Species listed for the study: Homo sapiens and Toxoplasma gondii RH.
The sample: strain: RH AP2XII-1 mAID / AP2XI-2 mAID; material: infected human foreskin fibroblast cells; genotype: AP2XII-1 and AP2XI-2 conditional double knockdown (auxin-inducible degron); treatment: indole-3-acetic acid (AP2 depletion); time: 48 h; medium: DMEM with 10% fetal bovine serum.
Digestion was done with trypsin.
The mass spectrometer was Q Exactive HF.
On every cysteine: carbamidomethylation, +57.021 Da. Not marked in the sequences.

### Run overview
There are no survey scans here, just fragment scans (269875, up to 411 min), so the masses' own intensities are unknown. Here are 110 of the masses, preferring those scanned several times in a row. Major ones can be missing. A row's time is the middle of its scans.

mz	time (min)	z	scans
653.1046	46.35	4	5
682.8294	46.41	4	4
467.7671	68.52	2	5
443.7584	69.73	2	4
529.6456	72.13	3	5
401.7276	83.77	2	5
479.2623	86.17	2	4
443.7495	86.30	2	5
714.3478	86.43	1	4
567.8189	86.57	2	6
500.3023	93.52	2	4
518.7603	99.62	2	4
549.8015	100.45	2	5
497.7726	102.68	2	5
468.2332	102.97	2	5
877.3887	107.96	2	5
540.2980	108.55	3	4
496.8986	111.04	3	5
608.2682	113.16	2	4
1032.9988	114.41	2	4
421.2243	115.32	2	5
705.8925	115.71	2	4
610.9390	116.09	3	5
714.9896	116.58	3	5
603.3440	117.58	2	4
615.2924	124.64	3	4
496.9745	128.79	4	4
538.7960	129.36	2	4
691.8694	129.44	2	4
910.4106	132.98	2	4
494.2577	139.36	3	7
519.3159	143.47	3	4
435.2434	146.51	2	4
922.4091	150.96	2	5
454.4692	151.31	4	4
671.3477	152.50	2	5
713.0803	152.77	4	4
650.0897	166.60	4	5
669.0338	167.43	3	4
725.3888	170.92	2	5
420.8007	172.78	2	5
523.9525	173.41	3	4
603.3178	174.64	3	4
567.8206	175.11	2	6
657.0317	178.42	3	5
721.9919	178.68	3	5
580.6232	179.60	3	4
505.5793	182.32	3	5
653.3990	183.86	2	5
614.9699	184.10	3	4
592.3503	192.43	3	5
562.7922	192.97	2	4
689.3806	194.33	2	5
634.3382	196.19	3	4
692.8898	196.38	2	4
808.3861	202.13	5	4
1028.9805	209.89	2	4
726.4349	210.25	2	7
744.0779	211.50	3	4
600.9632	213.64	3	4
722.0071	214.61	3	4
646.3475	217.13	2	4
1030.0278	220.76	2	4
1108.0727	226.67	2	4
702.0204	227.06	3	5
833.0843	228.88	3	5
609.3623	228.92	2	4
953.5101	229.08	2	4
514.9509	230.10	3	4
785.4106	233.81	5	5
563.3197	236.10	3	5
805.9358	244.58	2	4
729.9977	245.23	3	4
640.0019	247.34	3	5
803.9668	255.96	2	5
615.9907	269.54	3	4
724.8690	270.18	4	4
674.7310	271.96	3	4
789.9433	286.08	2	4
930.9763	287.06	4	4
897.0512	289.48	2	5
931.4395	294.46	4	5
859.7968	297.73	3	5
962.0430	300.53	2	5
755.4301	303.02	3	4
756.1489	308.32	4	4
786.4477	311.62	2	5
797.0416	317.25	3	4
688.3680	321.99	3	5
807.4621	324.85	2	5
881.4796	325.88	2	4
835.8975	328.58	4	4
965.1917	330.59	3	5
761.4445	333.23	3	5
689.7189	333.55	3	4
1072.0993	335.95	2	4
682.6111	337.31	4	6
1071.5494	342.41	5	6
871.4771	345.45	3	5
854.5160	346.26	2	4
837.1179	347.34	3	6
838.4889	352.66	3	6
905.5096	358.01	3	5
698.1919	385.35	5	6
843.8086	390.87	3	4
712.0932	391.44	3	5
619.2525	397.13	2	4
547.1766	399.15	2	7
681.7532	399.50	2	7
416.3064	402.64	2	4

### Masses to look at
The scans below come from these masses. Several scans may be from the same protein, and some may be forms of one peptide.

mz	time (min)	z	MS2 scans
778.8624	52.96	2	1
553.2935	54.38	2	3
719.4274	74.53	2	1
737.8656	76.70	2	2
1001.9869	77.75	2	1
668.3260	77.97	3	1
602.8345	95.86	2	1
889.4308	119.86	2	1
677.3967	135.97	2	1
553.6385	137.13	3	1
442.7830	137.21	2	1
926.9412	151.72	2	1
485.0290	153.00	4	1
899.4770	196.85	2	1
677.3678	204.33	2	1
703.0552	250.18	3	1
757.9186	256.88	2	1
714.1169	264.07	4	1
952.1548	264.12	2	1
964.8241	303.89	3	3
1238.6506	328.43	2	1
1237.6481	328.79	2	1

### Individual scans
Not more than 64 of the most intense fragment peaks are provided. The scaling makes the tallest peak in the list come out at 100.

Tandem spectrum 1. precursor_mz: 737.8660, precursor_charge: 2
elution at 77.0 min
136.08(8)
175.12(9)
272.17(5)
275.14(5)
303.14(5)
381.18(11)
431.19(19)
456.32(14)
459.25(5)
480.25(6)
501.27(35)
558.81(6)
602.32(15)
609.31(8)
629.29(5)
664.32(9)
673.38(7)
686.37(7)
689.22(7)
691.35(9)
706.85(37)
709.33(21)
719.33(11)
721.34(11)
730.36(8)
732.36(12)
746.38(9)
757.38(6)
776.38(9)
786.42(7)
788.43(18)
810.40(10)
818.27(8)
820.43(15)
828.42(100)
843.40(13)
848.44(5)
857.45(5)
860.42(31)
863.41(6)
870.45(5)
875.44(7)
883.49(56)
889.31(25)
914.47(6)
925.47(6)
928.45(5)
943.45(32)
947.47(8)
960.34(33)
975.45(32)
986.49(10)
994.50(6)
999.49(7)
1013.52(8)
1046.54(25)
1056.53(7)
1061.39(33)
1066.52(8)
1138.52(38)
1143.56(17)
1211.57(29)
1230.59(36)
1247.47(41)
Peak annotations:
175.12 → y1 +R
602.32 → y6
828.42 → y8 +PE
943.45 → y9 +D
1056.53 → y10 +L
1143.56 → y11 +S
1230.59 → y12 +S
664.32 → y13 2+ +P
810.40 → y8-H2O
629.29 → b6-H2O
Peptide candidates:
- FPSSLDPESGSPVR - confident, 99%
From: IgA-specific metalloendopeptidase (BN1205_067970, A0A0F7V8L3, Toxoplasma gondii)

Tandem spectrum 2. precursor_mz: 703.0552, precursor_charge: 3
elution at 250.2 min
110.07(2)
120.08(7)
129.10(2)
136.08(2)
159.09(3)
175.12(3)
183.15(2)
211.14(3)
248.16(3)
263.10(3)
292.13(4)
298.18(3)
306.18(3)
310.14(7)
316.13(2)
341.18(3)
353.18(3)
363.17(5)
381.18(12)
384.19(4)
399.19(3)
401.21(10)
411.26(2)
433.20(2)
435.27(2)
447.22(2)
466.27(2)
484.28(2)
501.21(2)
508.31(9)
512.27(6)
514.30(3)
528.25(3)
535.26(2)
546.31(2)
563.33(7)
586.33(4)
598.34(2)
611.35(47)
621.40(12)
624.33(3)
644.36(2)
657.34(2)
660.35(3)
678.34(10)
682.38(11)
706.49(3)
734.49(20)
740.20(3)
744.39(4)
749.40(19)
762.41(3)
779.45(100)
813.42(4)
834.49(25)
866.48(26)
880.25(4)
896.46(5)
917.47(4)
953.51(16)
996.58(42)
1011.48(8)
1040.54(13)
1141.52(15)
Peak annotations:
175.12 → y1 +R
401.21 → y3 +PE
514.30 → y4 +L
611.35 → y5 +P
306.18 → y5 2+
682.38 → y6 +A
779.45 → y7 +P
866.48 → y8 +S
953.51 → y9 +S
1040.54 → y10 +S
211.14 → b2 +LP
411.26 → b4 +LS
508.31 → b5 +P
621.40 → b6 +L
734.49 → b7 +L
996.58 → b9 +FD
384.19 → y3-NH3
762.41 → y7-NH3
678.34 → y13-H2O 2+
183.15 → a2
706.49 → a7
263.10 → internal FD
298.18 → internal PLS
353.18 → internal SPAP
447.22 → internal LFDA
586.33 → internal PLLFD
120.08 → immonium F
Peptide candidates:
- LPLSPLLFDASSSPAPLPER - confident, 99%
From: IgA-specific metalloendopeptidase (BN1205_067970, A0A0F7V8L3, Toxoplasma gondii)

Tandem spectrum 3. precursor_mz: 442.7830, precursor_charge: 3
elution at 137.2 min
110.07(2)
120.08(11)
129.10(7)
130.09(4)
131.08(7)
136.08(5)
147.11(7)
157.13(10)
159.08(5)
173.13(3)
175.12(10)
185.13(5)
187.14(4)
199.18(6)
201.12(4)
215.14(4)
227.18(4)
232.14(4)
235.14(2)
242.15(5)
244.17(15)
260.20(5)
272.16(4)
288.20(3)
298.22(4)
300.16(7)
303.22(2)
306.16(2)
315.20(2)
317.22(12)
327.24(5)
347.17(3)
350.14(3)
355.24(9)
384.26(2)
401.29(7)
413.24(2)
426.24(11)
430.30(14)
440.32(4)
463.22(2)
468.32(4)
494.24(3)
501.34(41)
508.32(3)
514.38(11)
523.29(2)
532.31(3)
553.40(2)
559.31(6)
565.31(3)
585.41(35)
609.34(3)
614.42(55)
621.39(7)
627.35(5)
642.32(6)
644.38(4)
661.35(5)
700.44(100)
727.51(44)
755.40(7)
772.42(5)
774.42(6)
Peak annotations: no assignments
Peptide candidates: no reliable match
Part of the spectrum fits: SALLALGLK (2+, m/z 443.29): y1 147.11, b2 159.08, y2 260.20, b3 272.16, y3 317.22, y4 430.30, y5 501.34, y6 614.42, y7 727.51

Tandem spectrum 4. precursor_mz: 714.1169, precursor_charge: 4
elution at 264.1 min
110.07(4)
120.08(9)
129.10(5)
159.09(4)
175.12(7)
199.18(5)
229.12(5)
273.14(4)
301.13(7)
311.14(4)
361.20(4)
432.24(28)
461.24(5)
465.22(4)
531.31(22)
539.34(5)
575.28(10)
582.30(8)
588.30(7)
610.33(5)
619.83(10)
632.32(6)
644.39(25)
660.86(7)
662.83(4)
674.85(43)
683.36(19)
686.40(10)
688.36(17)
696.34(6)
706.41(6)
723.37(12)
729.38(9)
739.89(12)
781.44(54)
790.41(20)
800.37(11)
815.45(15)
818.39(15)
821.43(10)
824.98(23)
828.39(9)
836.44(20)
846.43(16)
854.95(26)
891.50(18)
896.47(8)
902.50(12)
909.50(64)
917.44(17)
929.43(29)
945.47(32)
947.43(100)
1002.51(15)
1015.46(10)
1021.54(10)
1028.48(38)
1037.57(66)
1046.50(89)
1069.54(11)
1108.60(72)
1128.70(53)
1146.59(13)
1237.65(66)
Peak annotations:
175.12 → y1 +R
361.20 → y2 +W
432.24 → y3 +A
531.31 → y4 +V
644.39 → y5 +L
781.44 → y6 +H
909.50 → y7 +Q
1037.57 → y8 +Q
1108.60 → y9 +A
1237.65 → y10 +E
683.36 → y11 2+ +Q
739.89 → y12 2+ +L
790.41 → y13 2+ +T
854.95 → y14 2+ +E
588.30 → b5
818.39 → b7 +ET
947.43 → b8 +E
1046.50 → b9 +V
674.85 → y11-NH3 2+
846.43 → y14-NH3 2+
800.37 → b7-H2O
929.43 → b8-H2O
465.22 → b8-H2O 2+
1028.48 → b9-H2O
229.12 → internal EV
110.07 → immonium H
Peptide candidates:
- TKQETETEVVETLQEAQQHLVAWR - confident, 99%
From: IgA-specific metalloendopeptidase (BN1205_067970, A0A0F7V8L3, Toxoplasma gondii)

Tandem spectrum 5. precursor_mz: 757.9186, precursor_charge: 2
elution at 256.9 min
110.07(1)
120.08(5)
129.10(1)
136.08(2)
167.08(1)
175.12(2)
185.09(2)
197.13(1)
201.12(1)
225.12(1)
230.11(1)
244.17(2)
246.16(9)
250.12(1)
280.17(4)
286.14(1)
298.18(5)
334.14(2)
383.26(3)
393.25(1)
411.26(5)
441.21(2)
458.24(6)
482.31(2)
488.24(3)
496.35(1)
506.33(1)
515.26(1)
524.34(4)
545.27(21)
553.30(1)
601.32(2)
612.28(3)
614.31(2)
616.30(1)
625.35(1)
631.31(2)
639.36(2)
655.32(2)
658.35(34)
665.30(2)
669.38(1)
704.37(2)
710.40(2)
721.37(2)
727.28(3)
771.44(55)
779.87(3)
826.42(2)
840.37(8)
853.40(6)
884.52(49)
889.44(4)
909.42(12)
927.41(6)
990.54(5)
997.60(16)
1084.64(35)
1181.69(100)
Peak annotations:
175.12 → y1 +R
246.16 → y2 +A
458.24 → y4 +PD
545.27 → y5 +S
658.35 → y6 +L
771.44 → y7 +L
884.52 → y8 +L
997.60 → y9 +L
1084.64 → y10 +S
1181.69 → y11 +P
334.14 → b3 +DAF
631.31 → b6 +PSL
441.21 → y4-NH3
167.08 → internal PS-H2O
185.09 → internal PS
201.12 → internal SL
280.17 → internal PSL-H2O
298.18 → internal PSL
411.26 → internal PSLL
524.34 → internal PSLLL
120.08 → immonium F
Peptide candidates:
- DAFPSLLLLSPDAR - confident, 99%
From: IgA-specific metalloendopeptidase (BN1205_067970, A0A0F7V8L3, Toxoplasma gondii)

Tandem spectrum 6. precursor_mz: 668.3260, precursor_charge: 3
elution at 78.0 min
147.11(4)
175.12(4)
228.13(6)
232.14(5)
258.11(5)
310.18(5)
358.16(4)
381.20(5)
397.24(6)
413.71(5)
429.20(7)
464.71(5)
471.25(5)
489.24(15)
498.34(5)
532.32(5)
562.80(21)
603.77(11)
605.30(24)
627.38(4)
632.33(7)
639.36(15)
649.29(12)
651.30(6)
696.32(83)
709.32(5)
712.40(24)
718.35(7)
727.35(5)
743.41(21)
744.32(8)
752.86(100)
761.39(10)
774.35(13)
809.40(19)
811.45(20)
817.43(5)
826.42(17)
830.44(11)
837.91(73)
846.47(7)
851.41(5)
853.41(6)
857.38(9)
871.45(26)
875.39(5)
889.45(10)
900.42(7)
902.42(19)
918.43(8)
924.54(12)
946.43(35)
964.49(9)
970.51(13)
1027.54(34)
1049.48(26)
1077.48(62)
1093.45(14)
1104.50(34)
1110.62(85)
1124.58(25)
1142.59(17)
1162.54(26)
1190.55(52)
Peak annotations:
175.12 → y1 +R
232.14 → y2 +G
605.30 → y5 +PFE
381.20 → y6 2+ +R
489.24 → y8 2+ +TD
603.77 → y11 2+ +GGD
696.32 → y13 2+ +GQ
752.86 → y14 2+ +L
809.40 → y15 2+ +I
837.91 → y16 2+ +G
258.11 → internal AEG
Peptide candidates:
- GAAEGILGQGGDTDRPFEGR - confident, 99%
From: Transmembrane protein (TGRH88_051400, A0A7J6JWW2, Toxoplasma gondii)

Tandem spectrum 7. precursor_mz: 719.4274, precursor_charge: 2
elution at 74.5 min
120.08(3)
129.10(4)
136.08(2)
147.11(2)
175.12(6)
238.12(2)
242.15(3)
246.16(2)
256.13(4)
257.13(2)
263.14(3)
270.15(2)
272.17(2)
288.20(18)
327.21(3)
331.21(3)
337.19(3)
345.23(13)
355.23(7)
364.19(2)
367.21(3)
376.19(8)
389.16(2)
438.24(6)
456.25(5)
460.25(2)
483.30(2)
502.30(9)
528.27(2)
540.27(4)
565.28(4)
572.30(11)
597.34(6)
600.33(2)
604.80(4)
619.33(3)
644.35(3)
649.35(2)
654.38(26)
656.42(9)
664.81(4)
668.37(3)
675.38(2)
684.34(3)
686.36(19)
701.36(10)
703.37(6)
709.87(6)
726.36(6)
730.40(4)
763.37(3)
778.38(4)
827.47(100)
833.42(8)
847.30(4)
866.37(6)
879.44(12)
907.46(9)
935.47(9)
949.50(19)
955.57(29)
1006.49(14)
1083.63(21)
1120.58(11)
Peak annotations:
175.12 → y1 +R
288.20 → y2 +L
502.30 → y4 +VD
730.40 → y6 +LD
827.47 → y7 +P
955.57 → y8 +K
1083.63 → y9 +Q
483.30 → b4
597.34 → y10-H2O 2+
654.38 → y11-NH3 2+
242.15 → internal IQ
257.13 → internal QQ
540.27 → internal PLDVD
Peptide candidates:
- LIQQKPLDVDLR - confident, 99%
From: Transmembrane protein (TGRH88_051400, A0A7J6JWW2, Toxoplasma gondii)

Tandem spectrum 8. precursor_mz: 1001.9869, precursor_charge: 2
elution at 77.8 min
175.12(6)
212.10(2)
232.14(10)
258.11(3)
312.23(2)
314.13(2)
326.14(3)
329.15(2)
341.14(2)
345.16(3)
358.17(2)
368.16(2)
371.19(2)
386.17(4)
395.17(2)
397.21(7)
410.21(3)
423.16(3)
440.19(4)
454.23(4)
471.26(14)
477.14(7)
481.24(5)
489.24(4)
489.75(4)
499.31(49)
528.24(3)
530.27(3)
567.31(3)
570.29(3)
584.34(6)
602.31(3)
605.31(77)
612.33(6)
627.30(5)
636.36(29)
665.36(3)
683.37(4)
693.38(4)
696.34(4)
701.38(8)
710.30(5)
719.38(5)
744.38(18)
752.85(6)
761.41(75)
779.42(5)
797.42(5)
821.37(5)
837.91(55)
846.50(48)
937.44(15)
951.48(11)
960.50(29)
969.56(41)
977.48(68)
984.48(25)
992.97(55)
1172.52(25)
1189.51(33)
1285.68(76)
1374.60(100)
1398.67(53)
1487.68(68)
Same neutral mass as scan 6, at another charge and at about the same time. Shared peaks include scan 6's y1, y2, y5, y14 2+ and y16 2+.
Peak annotations:
175.12 → y1 +R
232.14 → y2 +G
605.31 → y5 +PFE
761.41 → y6 +R
977.48 → y8 +TD
752.85 → y14 2+
837.91 → y16 2+ +GI
329.15 → b4
386.17 → b5 +G
612.33 → b7 +IL
797.42 → b9 +GQ
1398.67 → b15
744.38 → y6-NH3
1374.60 → y13-NH3
1487.68 → y14-NH3
368.16 → b5-H2O
481.24 → b6-H2O
779.42 → b9-H2O
358.17 → a5
584.34 → a7
992.97 → parent-H2O 2+
258.11 → internal AEG
371.19 → internal AEGI
Peptide candidates:
- GAAEGILGQGGDTDRPFEGR - confident, 99%
From: Transmembrane protein (TGRH88_051400, A0A7J6JWW2, Toxoplasma gondii)

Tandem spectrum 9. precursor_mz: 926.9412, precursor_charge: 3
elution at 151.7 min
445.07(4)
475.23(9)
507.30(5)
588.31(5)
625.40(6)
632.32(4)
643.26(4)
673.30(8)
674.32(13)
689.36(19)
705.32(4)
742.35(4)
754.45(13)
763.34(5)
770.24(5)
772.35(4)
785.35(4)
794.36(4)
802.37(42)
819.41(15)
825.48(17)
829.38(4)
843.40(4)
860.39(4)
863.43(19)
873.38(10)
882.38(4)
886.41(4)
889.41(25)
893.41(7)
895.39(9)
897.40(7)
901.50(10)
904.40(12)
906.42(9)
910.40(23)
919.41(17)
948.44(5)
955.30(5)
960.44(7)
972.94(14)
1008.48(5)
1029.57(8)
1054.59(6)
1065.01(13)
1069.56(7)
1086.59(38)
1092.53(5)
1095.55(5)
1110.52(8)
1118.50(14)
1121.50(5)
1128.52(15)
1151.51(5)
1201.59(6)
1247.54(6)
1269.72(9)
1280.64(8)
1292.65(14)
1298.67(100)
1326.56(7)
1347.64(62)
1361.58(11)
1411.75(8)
Peak annotations: no assignments
Peptide candidates: unidentified

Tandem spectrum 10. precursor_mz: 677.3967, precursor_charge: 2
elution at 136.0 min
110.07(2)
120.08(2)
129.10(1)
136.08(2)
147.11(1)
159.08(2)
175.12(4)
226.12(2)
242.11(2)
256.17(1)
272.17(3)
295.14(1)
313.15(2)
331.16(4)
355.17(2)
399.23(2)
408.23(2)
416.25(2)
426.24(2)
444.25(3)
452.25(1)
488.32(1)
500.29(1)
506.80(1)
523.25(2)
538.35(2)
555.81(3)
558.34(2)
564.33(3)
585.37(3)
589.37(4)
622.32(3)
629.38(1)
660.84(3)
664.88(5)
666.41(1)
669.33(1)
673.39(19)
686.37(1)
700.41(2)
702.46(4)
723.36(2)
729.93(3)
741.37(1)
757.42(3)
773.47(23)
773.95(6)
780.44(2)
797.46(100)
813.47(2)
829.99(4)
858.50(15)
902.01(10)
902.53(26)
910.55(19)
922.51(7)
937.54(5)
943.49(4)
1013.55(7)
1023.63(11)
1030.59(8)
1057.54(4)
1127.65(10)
Peak annotations:
175.12 → y1 +R
558.34 → y6
629.38 → y7 +A
700.41 → y8 +A
797.46 → y9 +P
399.23 → y9 2+
910.55 → y10 +L
1023.63 → y11 +L
331.16 → b4
444.25 → b5 +L
780.44 → y9-NH3
242.11 → b3-H2O
313.15 → b4-H2O
426.24 → b5-H2O
416.25 → a5
256.17 → internal AAL
Peptide candidates:
- STAALLPAAAAGLAR - confident, 99%
From: IgA-specific metalloendopeptidase (BN1205_067970, A0A0F7V8L3, Toxoplasma gondii)

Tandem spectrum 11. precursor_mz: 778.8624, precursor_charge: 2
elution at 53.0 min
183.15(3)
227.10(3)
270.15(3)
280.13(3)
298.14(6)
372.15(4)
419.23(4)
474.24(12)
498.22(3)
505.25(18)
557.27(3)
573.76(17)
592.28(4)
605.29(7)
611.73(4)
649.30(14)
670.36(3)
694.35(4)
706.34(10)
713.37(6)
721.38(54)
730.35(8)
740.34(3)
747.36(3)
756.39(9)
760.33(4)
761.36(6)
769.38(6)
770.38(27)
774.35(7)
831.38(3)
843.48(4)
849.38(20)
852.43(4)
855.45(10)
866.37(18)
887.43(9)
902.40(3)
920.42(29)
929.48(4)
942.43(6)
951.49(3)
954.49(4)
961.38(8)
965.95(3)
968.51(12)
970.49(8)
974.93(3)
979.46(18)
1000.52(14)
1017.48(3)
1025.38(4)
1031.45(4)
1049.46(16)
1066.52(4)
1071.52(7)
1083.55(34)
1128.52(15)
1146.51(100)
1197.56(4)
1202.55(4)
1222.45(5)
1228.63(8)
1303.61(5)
Peak annotations:
505.25 → y4
592.28 → y5 +S
649.30 → y6 +G
849.38 → y8 +AE
920.42 → y9 +A
1049.46 → y10 +E
1146.51 → y11 +P
573.76 → y11 2+
298.14 → b3 +EAP
760.33 → y7-H2O
831.38 → y8-H2O
902.40 → y9-H2O
1031.45 → y10-H2O
280.13 → b3-H2O
270.15 → a3
498.22 → internal PEAAE
Peptide candidates:
- EAPLPEAAEGSPCTK - probable, 90%
From: Transmembrane protein (TGRH88_051400, A0A7J6JWW2, Toxoplasma gondii)

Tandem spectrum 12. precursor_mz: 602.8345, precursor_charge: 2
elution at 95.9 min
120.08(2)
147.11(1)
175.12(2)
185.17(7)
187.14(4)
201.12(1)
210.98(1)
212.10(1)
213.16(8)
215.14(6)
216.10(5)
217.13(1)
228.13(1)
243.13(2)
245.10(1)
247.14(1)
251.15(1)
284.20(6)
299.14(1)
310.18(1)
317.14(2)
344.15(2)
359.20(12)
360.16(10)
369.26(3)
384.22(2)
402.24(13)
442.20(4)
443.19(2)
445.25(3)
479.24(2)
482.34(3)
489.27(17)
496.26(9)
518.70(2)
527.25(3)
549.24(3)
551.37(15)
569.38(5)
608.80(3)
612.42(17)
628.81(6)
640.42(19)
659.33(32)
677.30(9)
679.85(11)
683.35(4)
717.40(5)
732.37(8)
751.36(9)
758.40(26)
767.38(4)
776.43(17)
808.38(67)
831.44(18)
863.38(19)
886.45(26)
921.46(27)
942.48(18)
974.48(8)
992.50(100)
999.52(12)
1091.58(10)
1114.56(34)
Peak annotations:
147.11 → y1 +K
402.24 → y4 +PTG
489.27 → y5 +S
751.36 → y7 +FD
808.38 → y8 +G
921.46 → y9 +L
992.50 → y10 +A
1091.58 → y11 +V
213.16 → b2 +IV
284.20 → b3 +A
384.22 → y4-H2O
185.17 → a2
120.08 → immonium F
Peptide candidates:
- IVALGFDSPTGK - confident, 99%
From: Transmembrane protein (TGRH88_051400, A0A7J6JWW2, Toxoplasma gondii)
Looks chimeric with: TNTQPFDLQVYHPSR (3+, m/z 601.63): y1 175.12, b2 216.10, b3 317.14, y3 359.20, y4 496.26, y5 659.33, y6 758.40, y7 886.45, y9 1114.56

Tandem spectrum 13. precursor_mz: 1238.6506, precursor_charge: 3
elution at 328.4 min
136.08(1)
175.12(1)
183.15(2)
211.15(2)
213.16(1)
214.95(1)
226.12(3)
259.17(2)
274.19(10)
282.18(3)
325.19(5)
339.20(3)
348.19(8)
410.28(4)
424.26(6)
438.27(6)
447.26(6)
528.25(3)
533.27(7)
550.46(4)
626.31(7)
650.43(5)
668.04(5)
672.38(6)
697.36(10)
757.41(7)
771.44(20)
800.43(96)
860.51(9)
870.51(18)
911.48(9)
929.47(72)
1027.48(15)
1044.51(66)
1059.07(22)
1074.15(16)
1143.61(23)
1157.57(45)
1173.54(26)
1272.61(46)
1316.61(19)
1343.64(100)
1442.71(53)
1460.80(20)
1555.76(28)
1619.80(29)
Peak annotations:
175.12 → y1 +R
274.19 → y2 +V
533.27 → y5 +GSD
800.43 → y8 +PGI
929.47 → y9 +E
1044.51 → y10 +D
1157.57 → y11 +I
1272.61 → y12 +D
1343.64 → y13 +A
1442.71 → y14 +V
348.19 → b3 +IAY
447.26 → b4 +V
672.38 → b6 +PQ
771.44 → b7 +V
870.51 → b8 +V
1143.61 → b11 +SDA
1619.80 → b15
1027.48 → y10-NH3
183.15 → internal PL-CO
211.15 → internal PL
213.16 → internal VL
226.12 → internal PQ
282.18 → internal PLA
325.19 → internal VPQ
339.20 → internal PLAG
424.26 → internal VPQV
438.27 → internal PLAGV
626.31 → internal PQVVSD
136.08 → immonium Y
Peptide candidates:
- IAYVPQVVSDAPSYEPLAGVVLVADIDEPGIGSDVR picked at isotope +3 - probable, 90%
From: Transmembrane protein (TGRH88_051400, A0A7J6JWW2, Toxoplasma gondii)

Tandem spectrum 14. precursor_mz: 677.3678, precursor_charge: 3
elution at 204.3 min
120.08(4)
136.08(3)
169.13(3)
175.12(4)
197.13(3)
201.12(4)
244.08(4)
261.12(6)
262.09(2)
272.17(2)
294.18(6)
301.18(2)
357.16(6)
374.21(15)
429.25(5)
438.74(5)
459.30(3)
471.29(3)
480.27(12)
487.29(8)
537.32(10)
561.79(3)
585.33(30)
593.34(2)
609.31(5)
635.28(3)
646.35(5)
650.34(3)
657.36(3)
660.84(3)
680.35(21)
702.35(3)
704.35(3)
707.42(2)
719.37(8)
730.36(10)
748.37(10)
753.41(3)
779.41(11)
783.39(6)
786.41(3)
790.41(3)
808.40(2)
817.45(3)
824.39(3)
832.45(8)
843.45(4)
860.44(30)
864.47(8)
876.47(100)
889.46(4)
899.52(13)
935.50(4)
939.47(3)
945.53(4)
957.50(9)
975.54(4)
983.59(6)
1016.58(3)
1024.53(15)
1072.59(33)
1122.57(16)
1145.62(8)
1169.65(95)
Peak annotations:
175.12 → y1 +R
480.27 → y4 +PAH
609.31 → y5 +E
680.35 → y6 +A
779.41 → y7 +V
876.47 → y8 +P
438.74 → y8 2+
975.54 → y9 +V
1072.59 → y10 +P
1169.65 → y11 +P
585.33 → y11 2+
262.09 → b2 +CT
635.28 → b5 +IPY
748.37 → b6 +L
244.08 → b2-H2O
357.16 → b3-H2O
730.36 → b6-H2O
843.45 → b7-H2O
169.13 → internal PV-CO
197.13 → internal PV
261.12 → internal PY
294.18 → internal PPV
374.21 → internal IPY
487.29 → internal IPYL
136.08 → immonium Y
Peptide candidates:
- CTIPYLLPPVPVAEPAHR - confident, 99%
From: Transmembrane protein (TGRH88_051400, A0A7J6JWW2, Toxoplasma gondii)

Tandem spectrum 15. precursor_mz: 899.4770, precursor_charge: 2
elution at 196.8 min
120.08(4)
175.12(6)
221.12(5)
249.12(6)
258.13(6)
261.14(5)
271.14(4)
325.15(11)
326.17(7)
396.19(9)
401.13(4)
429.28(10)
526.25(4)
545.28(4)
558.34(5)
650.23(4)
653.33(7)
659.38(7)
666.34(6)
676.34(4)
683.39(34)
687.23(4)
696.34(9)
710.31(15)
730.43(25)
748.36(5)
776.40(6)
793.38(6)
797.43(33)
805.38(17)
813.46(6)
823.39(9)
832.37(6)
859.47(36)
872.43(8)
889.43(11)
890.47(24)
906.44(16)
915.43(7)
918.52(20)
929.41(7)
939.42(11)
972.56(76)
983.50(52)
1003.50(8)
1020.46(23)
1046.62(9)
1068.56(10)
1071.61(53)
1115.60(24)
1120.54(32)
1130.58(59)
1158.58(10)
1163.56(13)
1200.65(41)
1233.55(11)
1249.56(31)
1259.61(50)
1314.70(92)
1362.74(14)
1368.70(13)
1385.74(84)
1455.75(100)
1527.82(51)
Peak annotations:
175.12 → y1 +R
558.34 → y5
659.38 → y6 +T
730.43 → y7 +A
859.47 → y8 +E
972.56 → y9 +I
1071.61 → y10 +V
1200.65 → y11 +E
1314.70 → y12 +N
1385.74 → y13 +A
1527.82 → y15 +AA
271.14 → b3 +QAA
1368.70 → y13-NH3
325.15 → b4-NH3
396.19 → b5-NH3
710.31 → b8-NH3
890.47 → parent-H2O 2+
Peptide candidates:
- QAAAAANEVIEATLQAAR - confident, 99%
From: IgA-specific metalloendopeptidase (BN1205_067970, A0A0F7V8L3, Toxoplasma gondii)

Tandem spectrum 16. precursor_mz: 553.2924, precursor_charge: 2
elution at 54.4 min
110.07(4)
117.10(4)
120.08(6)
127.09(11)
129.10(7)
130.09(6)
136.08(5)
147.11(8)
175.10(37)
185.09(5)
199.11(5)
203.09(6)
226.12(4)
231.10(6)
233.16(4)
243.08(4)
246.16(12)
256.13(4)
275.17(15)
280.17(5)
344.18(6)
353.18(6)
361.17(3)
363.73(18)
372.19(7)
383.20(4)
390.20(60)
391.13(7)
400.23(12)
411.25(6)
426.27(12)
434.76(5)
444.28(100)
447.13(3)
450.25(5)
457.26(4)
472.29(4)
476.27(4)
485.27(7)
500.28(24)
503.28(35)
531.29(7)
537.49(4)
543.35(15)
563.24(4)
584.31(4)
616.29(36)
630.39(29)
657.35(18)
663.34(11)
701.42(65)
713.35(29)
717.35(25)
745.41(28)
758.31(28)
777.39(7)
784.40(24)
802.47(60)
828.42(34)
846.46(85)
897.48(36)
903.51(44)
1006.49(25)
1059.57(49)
Peak annotations:
147.11 → y1 +K
476.27 → y4 +SLE
701.42 → y6 +PK
717.35 → b6
129.10 → y1-H2O
130.09 → y1-NH3
Peptide candidates:
- CMLPKSLEK - unlikely, 30%
From: Protein EFR3 homolog A (EFR3A, Q14156, Homo sapiens), if the peptide is right

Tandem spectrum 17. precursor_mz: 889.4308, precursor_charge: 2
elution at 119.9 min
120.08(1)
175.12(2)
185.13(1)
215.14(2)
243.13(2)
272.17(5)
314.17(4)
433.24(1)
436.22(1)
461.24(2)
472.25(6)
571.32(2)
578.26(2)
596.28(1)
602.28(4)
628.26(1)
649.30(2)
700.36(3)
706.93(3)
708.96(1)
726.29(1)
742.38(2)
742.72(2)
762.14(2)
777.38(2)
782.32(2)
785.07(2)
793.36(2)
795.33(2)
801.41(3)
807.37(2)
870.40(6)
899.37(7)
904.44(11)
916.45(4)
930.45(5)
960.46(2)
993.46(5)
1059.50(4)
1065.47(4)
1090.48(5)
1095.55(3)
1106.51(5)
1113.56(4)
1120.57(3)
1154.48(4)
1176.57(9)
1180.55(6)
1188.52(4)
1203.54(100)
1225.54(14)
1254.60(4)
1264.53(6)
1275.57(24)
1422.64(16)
Peak annotations:
175.12 → y1 +R
472.25 → y4 +PAE
571.32 → y5 +V
700.36 → y6 +E
801.41 → y7 +T
930.45 → y8 +E
1059.50 → y9 +E
1188.52 → y10 +E
1275.57 → y11 +S
1422.64 → y12 +F
243.13 → b2 +EL
215.14 → a2
120.08 → immonium F
Peptide candidates:
- ELLFSEEETEVPAER - confident, 99%
From: Putative transmembrane protein (BN1205_059120, V4ZB05, Toxoplasma gondii)

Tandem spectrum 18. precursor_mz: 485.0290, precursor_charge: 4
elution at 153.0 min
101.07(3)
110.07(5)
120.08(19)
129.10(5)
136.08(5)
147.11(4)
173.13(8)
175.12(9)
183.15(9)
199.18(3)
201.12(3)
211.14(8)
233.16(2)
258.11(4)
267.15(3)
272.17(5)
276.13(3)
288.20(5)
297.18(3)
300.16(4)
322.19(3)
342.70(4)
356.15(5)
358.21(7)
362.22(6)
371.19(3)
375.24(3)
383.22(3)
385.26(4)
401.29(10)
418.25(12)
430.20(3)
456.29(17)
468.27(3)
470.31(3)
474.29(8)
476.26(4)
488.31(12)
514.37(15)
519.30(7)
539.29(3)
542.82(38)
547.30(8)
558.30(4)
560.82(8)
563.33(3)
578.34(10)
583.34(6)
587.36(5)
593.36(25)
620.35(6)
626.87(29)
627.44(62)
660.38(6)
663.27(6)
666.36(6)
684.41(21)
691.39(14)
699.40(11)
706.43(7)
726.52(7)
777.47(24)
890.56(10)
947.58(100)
Peak annotations:
175.12 → y1 +R
272.17 → y2 +P
385.26 → y3 +L
456.29 → y4 +A
593.36 → y5 +H
297.18 → y5 2+
706.43 → y6 +I
777.47 → y7 +A
890.56 → y8 +L
947.58 → y9 +G
474.29 → y9 2+
542.82 → y10 2+ +H
362.22 → y10 3+
578.34 → y11 2+ +A
626.87 → y12 2+ +P
418.25 → y12 3+
101.07 → a2
183.15 → internal PL-CO
211.14 → internal PL
322.19 → internal AIH
358.21 → internal FPL
476.26 → internal PAHGL
547.30 → internal PAHGLA
110.07 → immonium H
120.08 → immonium F
Peptide candidates:
- GAQAFPLPAHGLAIHALPR - confident, 99%
From: IgA-specific metalloendopeptidase (BN1205_067970, A0A0F7V8L3, Toxoplasma gondii)

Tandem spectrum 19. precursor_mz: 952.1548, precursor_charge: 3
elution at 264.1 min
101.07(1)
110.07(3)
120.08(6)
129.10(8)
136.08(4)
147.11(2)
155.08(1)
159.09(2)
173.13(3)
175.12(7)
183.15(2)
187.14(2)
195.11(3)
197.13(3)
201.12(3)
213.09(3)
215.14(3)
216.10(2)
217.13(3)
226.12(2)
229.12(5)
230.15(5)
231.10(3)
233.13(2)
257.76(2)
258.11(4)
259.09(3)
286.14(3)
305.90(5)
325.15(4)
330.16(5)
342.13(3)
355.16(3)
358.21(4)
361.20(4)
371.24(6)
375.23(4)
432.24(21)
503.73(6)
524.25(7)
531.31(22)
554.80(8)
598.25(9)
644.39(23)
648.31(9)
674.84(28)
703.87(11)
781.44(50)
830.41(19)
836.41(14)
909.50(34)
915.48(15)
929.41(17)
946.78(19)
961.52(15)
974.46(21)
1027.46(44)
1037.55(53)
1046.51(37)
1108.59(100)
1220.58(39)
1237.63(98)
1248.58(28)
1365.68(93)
Peak annotations:
175.12 → y1 +R
361.20 → y2 +W
432.24 → y3 +A
531.31 → y4 +V
644.39 → y5 +L
781.44 → y6 +H
909.50 → y7 +Q
1037.55 → y8 +Q
1108.59 → y9 +A
554.80 → y9 2+
1237.63 → y10 +E
1365.68 → y11 +Q
230.15 → b2 +TK
358.21 → b3 +Q
1046.51 → b9
674.84 → y11-NH3 2+
286.14 → b5-NH3 2+
929.41 → b8-H2O
187.14 → internal TL-CO
197.13 → internal TL-H2O
201.12 → internal EV-CO
213.09 → internal ET-H2O
215.14 → internal TL
229.12 → internal EV
231.10 → internal ET
258.11 → internal QE
330.16 → internal TEV
101.07 → immonium Q
110.07 → immonium H
159.09 → immonium W
Peptide candidates:
- TKQETETEVVETLQEAQQHLVAWR picked at isotope +1 - confident, 99%
From: IgA-specific metalloendopeptidase (BN1205_067970, A0A0F7V8L3, Toxoplasma gondii)

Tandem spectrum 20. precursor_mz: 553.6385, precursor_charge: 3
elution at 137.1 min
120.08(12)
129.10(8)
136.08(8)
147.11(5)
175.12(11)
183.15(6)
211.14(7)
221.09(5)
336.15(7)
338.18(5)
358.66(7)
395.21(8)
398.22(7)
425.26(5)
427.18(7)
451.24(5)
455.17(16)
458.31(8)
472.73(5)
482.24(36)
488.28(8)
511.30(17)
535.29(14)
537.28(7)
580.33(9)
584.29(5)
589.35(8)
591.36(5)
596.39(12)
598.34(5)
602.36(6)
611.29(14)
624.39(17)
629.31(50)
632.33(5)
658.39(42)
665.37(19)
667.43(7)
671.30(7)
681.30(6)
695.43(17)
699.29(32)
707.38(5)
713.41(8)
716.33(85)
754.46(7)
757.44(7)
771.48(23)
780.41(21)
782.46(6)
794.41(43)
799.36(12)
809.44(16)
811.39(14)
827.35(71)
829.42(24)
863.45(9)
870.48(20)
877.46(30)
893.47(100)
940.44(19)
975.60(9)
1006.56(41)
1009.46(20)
Peak annotations:
147.11 → y1 +K
780.41 → y6
877.46 → y7 +P
511.30 → b5
624.39 → b6 +I
695.43 → b7 +A
782.46 → b8 +S
129.10 → y1-H2O
667.43 → a7
754.46 → a8
120.08 → immonium F
Peptide candidates:
- VRPGTIASPSWNVFK - probable, 90%
From: Transmembrane protein (TGRH88_051400, A0A7J6JWW2, Toxoplasma gondii)

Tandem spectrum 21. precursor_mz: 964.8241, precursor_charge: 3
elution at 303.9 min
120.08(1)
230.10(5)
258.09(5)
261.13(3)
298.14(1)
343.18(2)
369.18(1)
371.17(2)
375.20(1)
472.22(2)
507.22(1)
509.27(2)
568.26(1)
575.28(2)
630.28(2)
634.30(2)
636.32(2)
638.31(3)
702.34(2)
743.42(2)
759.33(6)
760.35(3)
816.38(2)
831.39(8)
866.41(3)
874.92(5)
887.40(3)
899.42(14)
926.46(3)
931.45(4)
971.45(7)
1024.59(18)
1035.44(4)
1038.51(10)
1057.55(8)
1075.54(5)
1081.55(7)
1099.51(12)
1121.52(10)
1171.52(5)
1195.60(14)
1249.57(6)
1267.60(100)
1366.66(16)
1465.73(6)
Peak annotations:
702.34 → y6
816.38 → y7 +N
1057.55 → y9 +QL
874.92 → y16 2+
931.45 → y17 2+ +L
1038.51 → y19 2+ +TL
375.20 → b3 +NLF
575.28 → b5 +EA
866.41 → y16-NH3 2+
120.08 → immonium F
Peptide candidates:
- NLFEALQTLLPADAEHAQLNTDTHTK picked at isotope +1 - probable, 85%
From: IgA-specific metalloendopeptidase (BN1205_067970, A0A0F7V8L3, Toxoplasma gondii)

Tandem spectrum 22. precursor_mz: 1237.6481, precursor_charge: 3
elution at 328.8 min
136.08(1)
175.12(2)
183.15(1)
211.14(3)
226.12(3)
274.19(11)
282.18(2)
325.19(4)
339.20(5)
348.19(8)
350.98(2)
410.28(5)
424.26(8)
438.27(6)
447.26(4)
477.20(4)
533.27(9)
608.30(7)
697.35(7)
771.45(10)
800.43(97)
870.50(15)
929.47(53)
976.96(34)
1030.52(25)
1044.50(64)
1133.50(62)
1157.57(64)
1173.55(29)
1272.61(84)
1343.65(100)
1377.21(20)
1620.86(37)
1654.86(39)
Peak annotations:
175.12 → y1 +R
274.19 → y2 +V
533.27 → y5 +GSD
800.43 → y8 +PGI
929.47 → y9 +E
1044.50 → y10 +D
1157.57 → y11 +I
1272.61 → y12 +D
1343.65 → y13 +A
1654.86 → y16 +VLV
348.19 → b3 +IAY
447.26 → b4 +V
771.45 → b7 +PQV
870.50 → b8 +V
183.15 → internal PL-CO
211.14 → internal PL
226.12 → internal PQ
282.18 → internal PLA
325.19 → internal VPQ
339.20 → internal PLAG
424.26 → internal VPQV
438.27 → internal PLAGV
477.20 → internal PSYE
136.08 → immonium Y
Peptide candidates:
- IAYVPQVVSDAPSYEPLAGVVLVADIDEPGIGSDVR - probable, 90%
From: Transmembrane protein (TGRH88_051400, A0A7J6JWW2, Toxoplasma gondii)

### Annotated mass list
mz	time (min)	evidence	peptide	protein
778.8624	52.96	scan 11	EAPLPEAAEGSPCTK	Transmembrane protein (A0A7J6JWW2)
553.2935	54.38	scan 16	CMLPKSLEK (only a guess)	EFR3A, if the peptide is right
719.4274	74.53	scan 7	LIQQKPLDVDLR	Transmembrane protein (A0A7J6JWW2)
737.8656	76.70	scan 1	FPSSLDPESGSPVR	IgA-specific metalloendopeptidase (A0A0F7V8L3)
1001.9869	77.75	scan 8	GAAEGILGQGGDTDRPFEGR	Transmembrane protein (A0A7J6JWW2)
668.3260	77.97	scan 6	GAAEGILGQGGDTDRPFEGR	Transmembrane protein (A0A7J6JWW2)
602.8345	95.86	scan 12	IVALGFDSPTGK	Transmembrane protein (A0A7J6JWW2)
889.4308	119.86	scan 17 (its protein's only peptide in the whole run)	ELLFSEEETEVPAER	Putative transmembrane protein (V4ZB05) (rests on one peptide)
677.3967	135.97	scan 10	STAALLPAAAAGLAR	IgA-specific metalloendopeptidase (A0A0F7V8L3)
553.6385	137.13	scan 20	VRPGTIASPSWNVFK	Transmembrane protein (A0A7J6JWW2)
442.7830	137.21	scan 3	unknown	-
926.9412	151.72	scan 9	unknown	-
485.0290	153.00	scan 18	GAQAFPLPAHGLAIHALPR	IgA-specific metalloendopeptidase (A0A0F7V8L3)
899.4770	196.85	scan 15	QAAAAANEVIEATLQAAR	IgA-specific metalloendopeptidase (A0A0F7V8L3)
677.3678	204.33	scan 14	CTIPYLLPPVPVAEPAHR	Transmembrane protein (A0A7J6JWW2)
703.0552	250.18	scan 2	LPLSPLLFDASSSPAPLPER	IgA-specific metalloendopeptidase (A0A0F7V8L3)
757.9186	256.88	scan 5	DAFPSLLLLSPDAR	IgA-specific metalloendopeptidase (A0A0F7V8L3)
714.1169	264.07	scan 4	TKQETETEVVETLQEAQQHLVAWR	IgA-specific metalloendopeptidase (A0A0F7V8L3)
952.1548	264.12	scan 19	TKQETETEVVETLQEAQQHLVAWR picked at isotope +1	IgA-specific metalloendopeptidase (A0A0F7V8L3)
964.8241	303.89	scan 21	NLFEALQTLLPADAEHAQLNTDTHTK picked at isotope +1	IgA-specific metalloendopeptidase (A0A0F7V8L3)
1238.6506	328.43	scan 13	IAYVPQVVSDAPSYEPLAGVVLVADIDEPGIGSDVR picked at isotope +3	Transmembrane protein (A0A7J6JWW2)
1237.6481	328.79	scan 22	IAYVPQVVSDAPSYEPLAGVVLVADIDEPGIGSDVR	Transmembrane protein (A0A7J6JWW2)

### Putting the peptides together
- Scans 1, 2, 4, 5, 10, 15, 18, 19 and 21: 8 peptides of IgA-specific metalloendopeptidase (BN1205_067970, A0A0F7V8L3, Toxoplasma gondii). These scans cover residues 63-82, 140-153, 266-284, 893-910, 1037-1051, 1068-1091, 1175-1200 and 1234-1247 of its 2732 residues.
- Scans 6, 7, 8, 11, 12, 13, 14, 20 and 22: 7 peptides of Transmembrane protein (TGRH88_051400, A0A7J6JWW2, Toxoplasma gondii). These scans cover residues 232-251, 271-285, 329-364, 383-412, 422-433 and 450-464 of its 567 residues.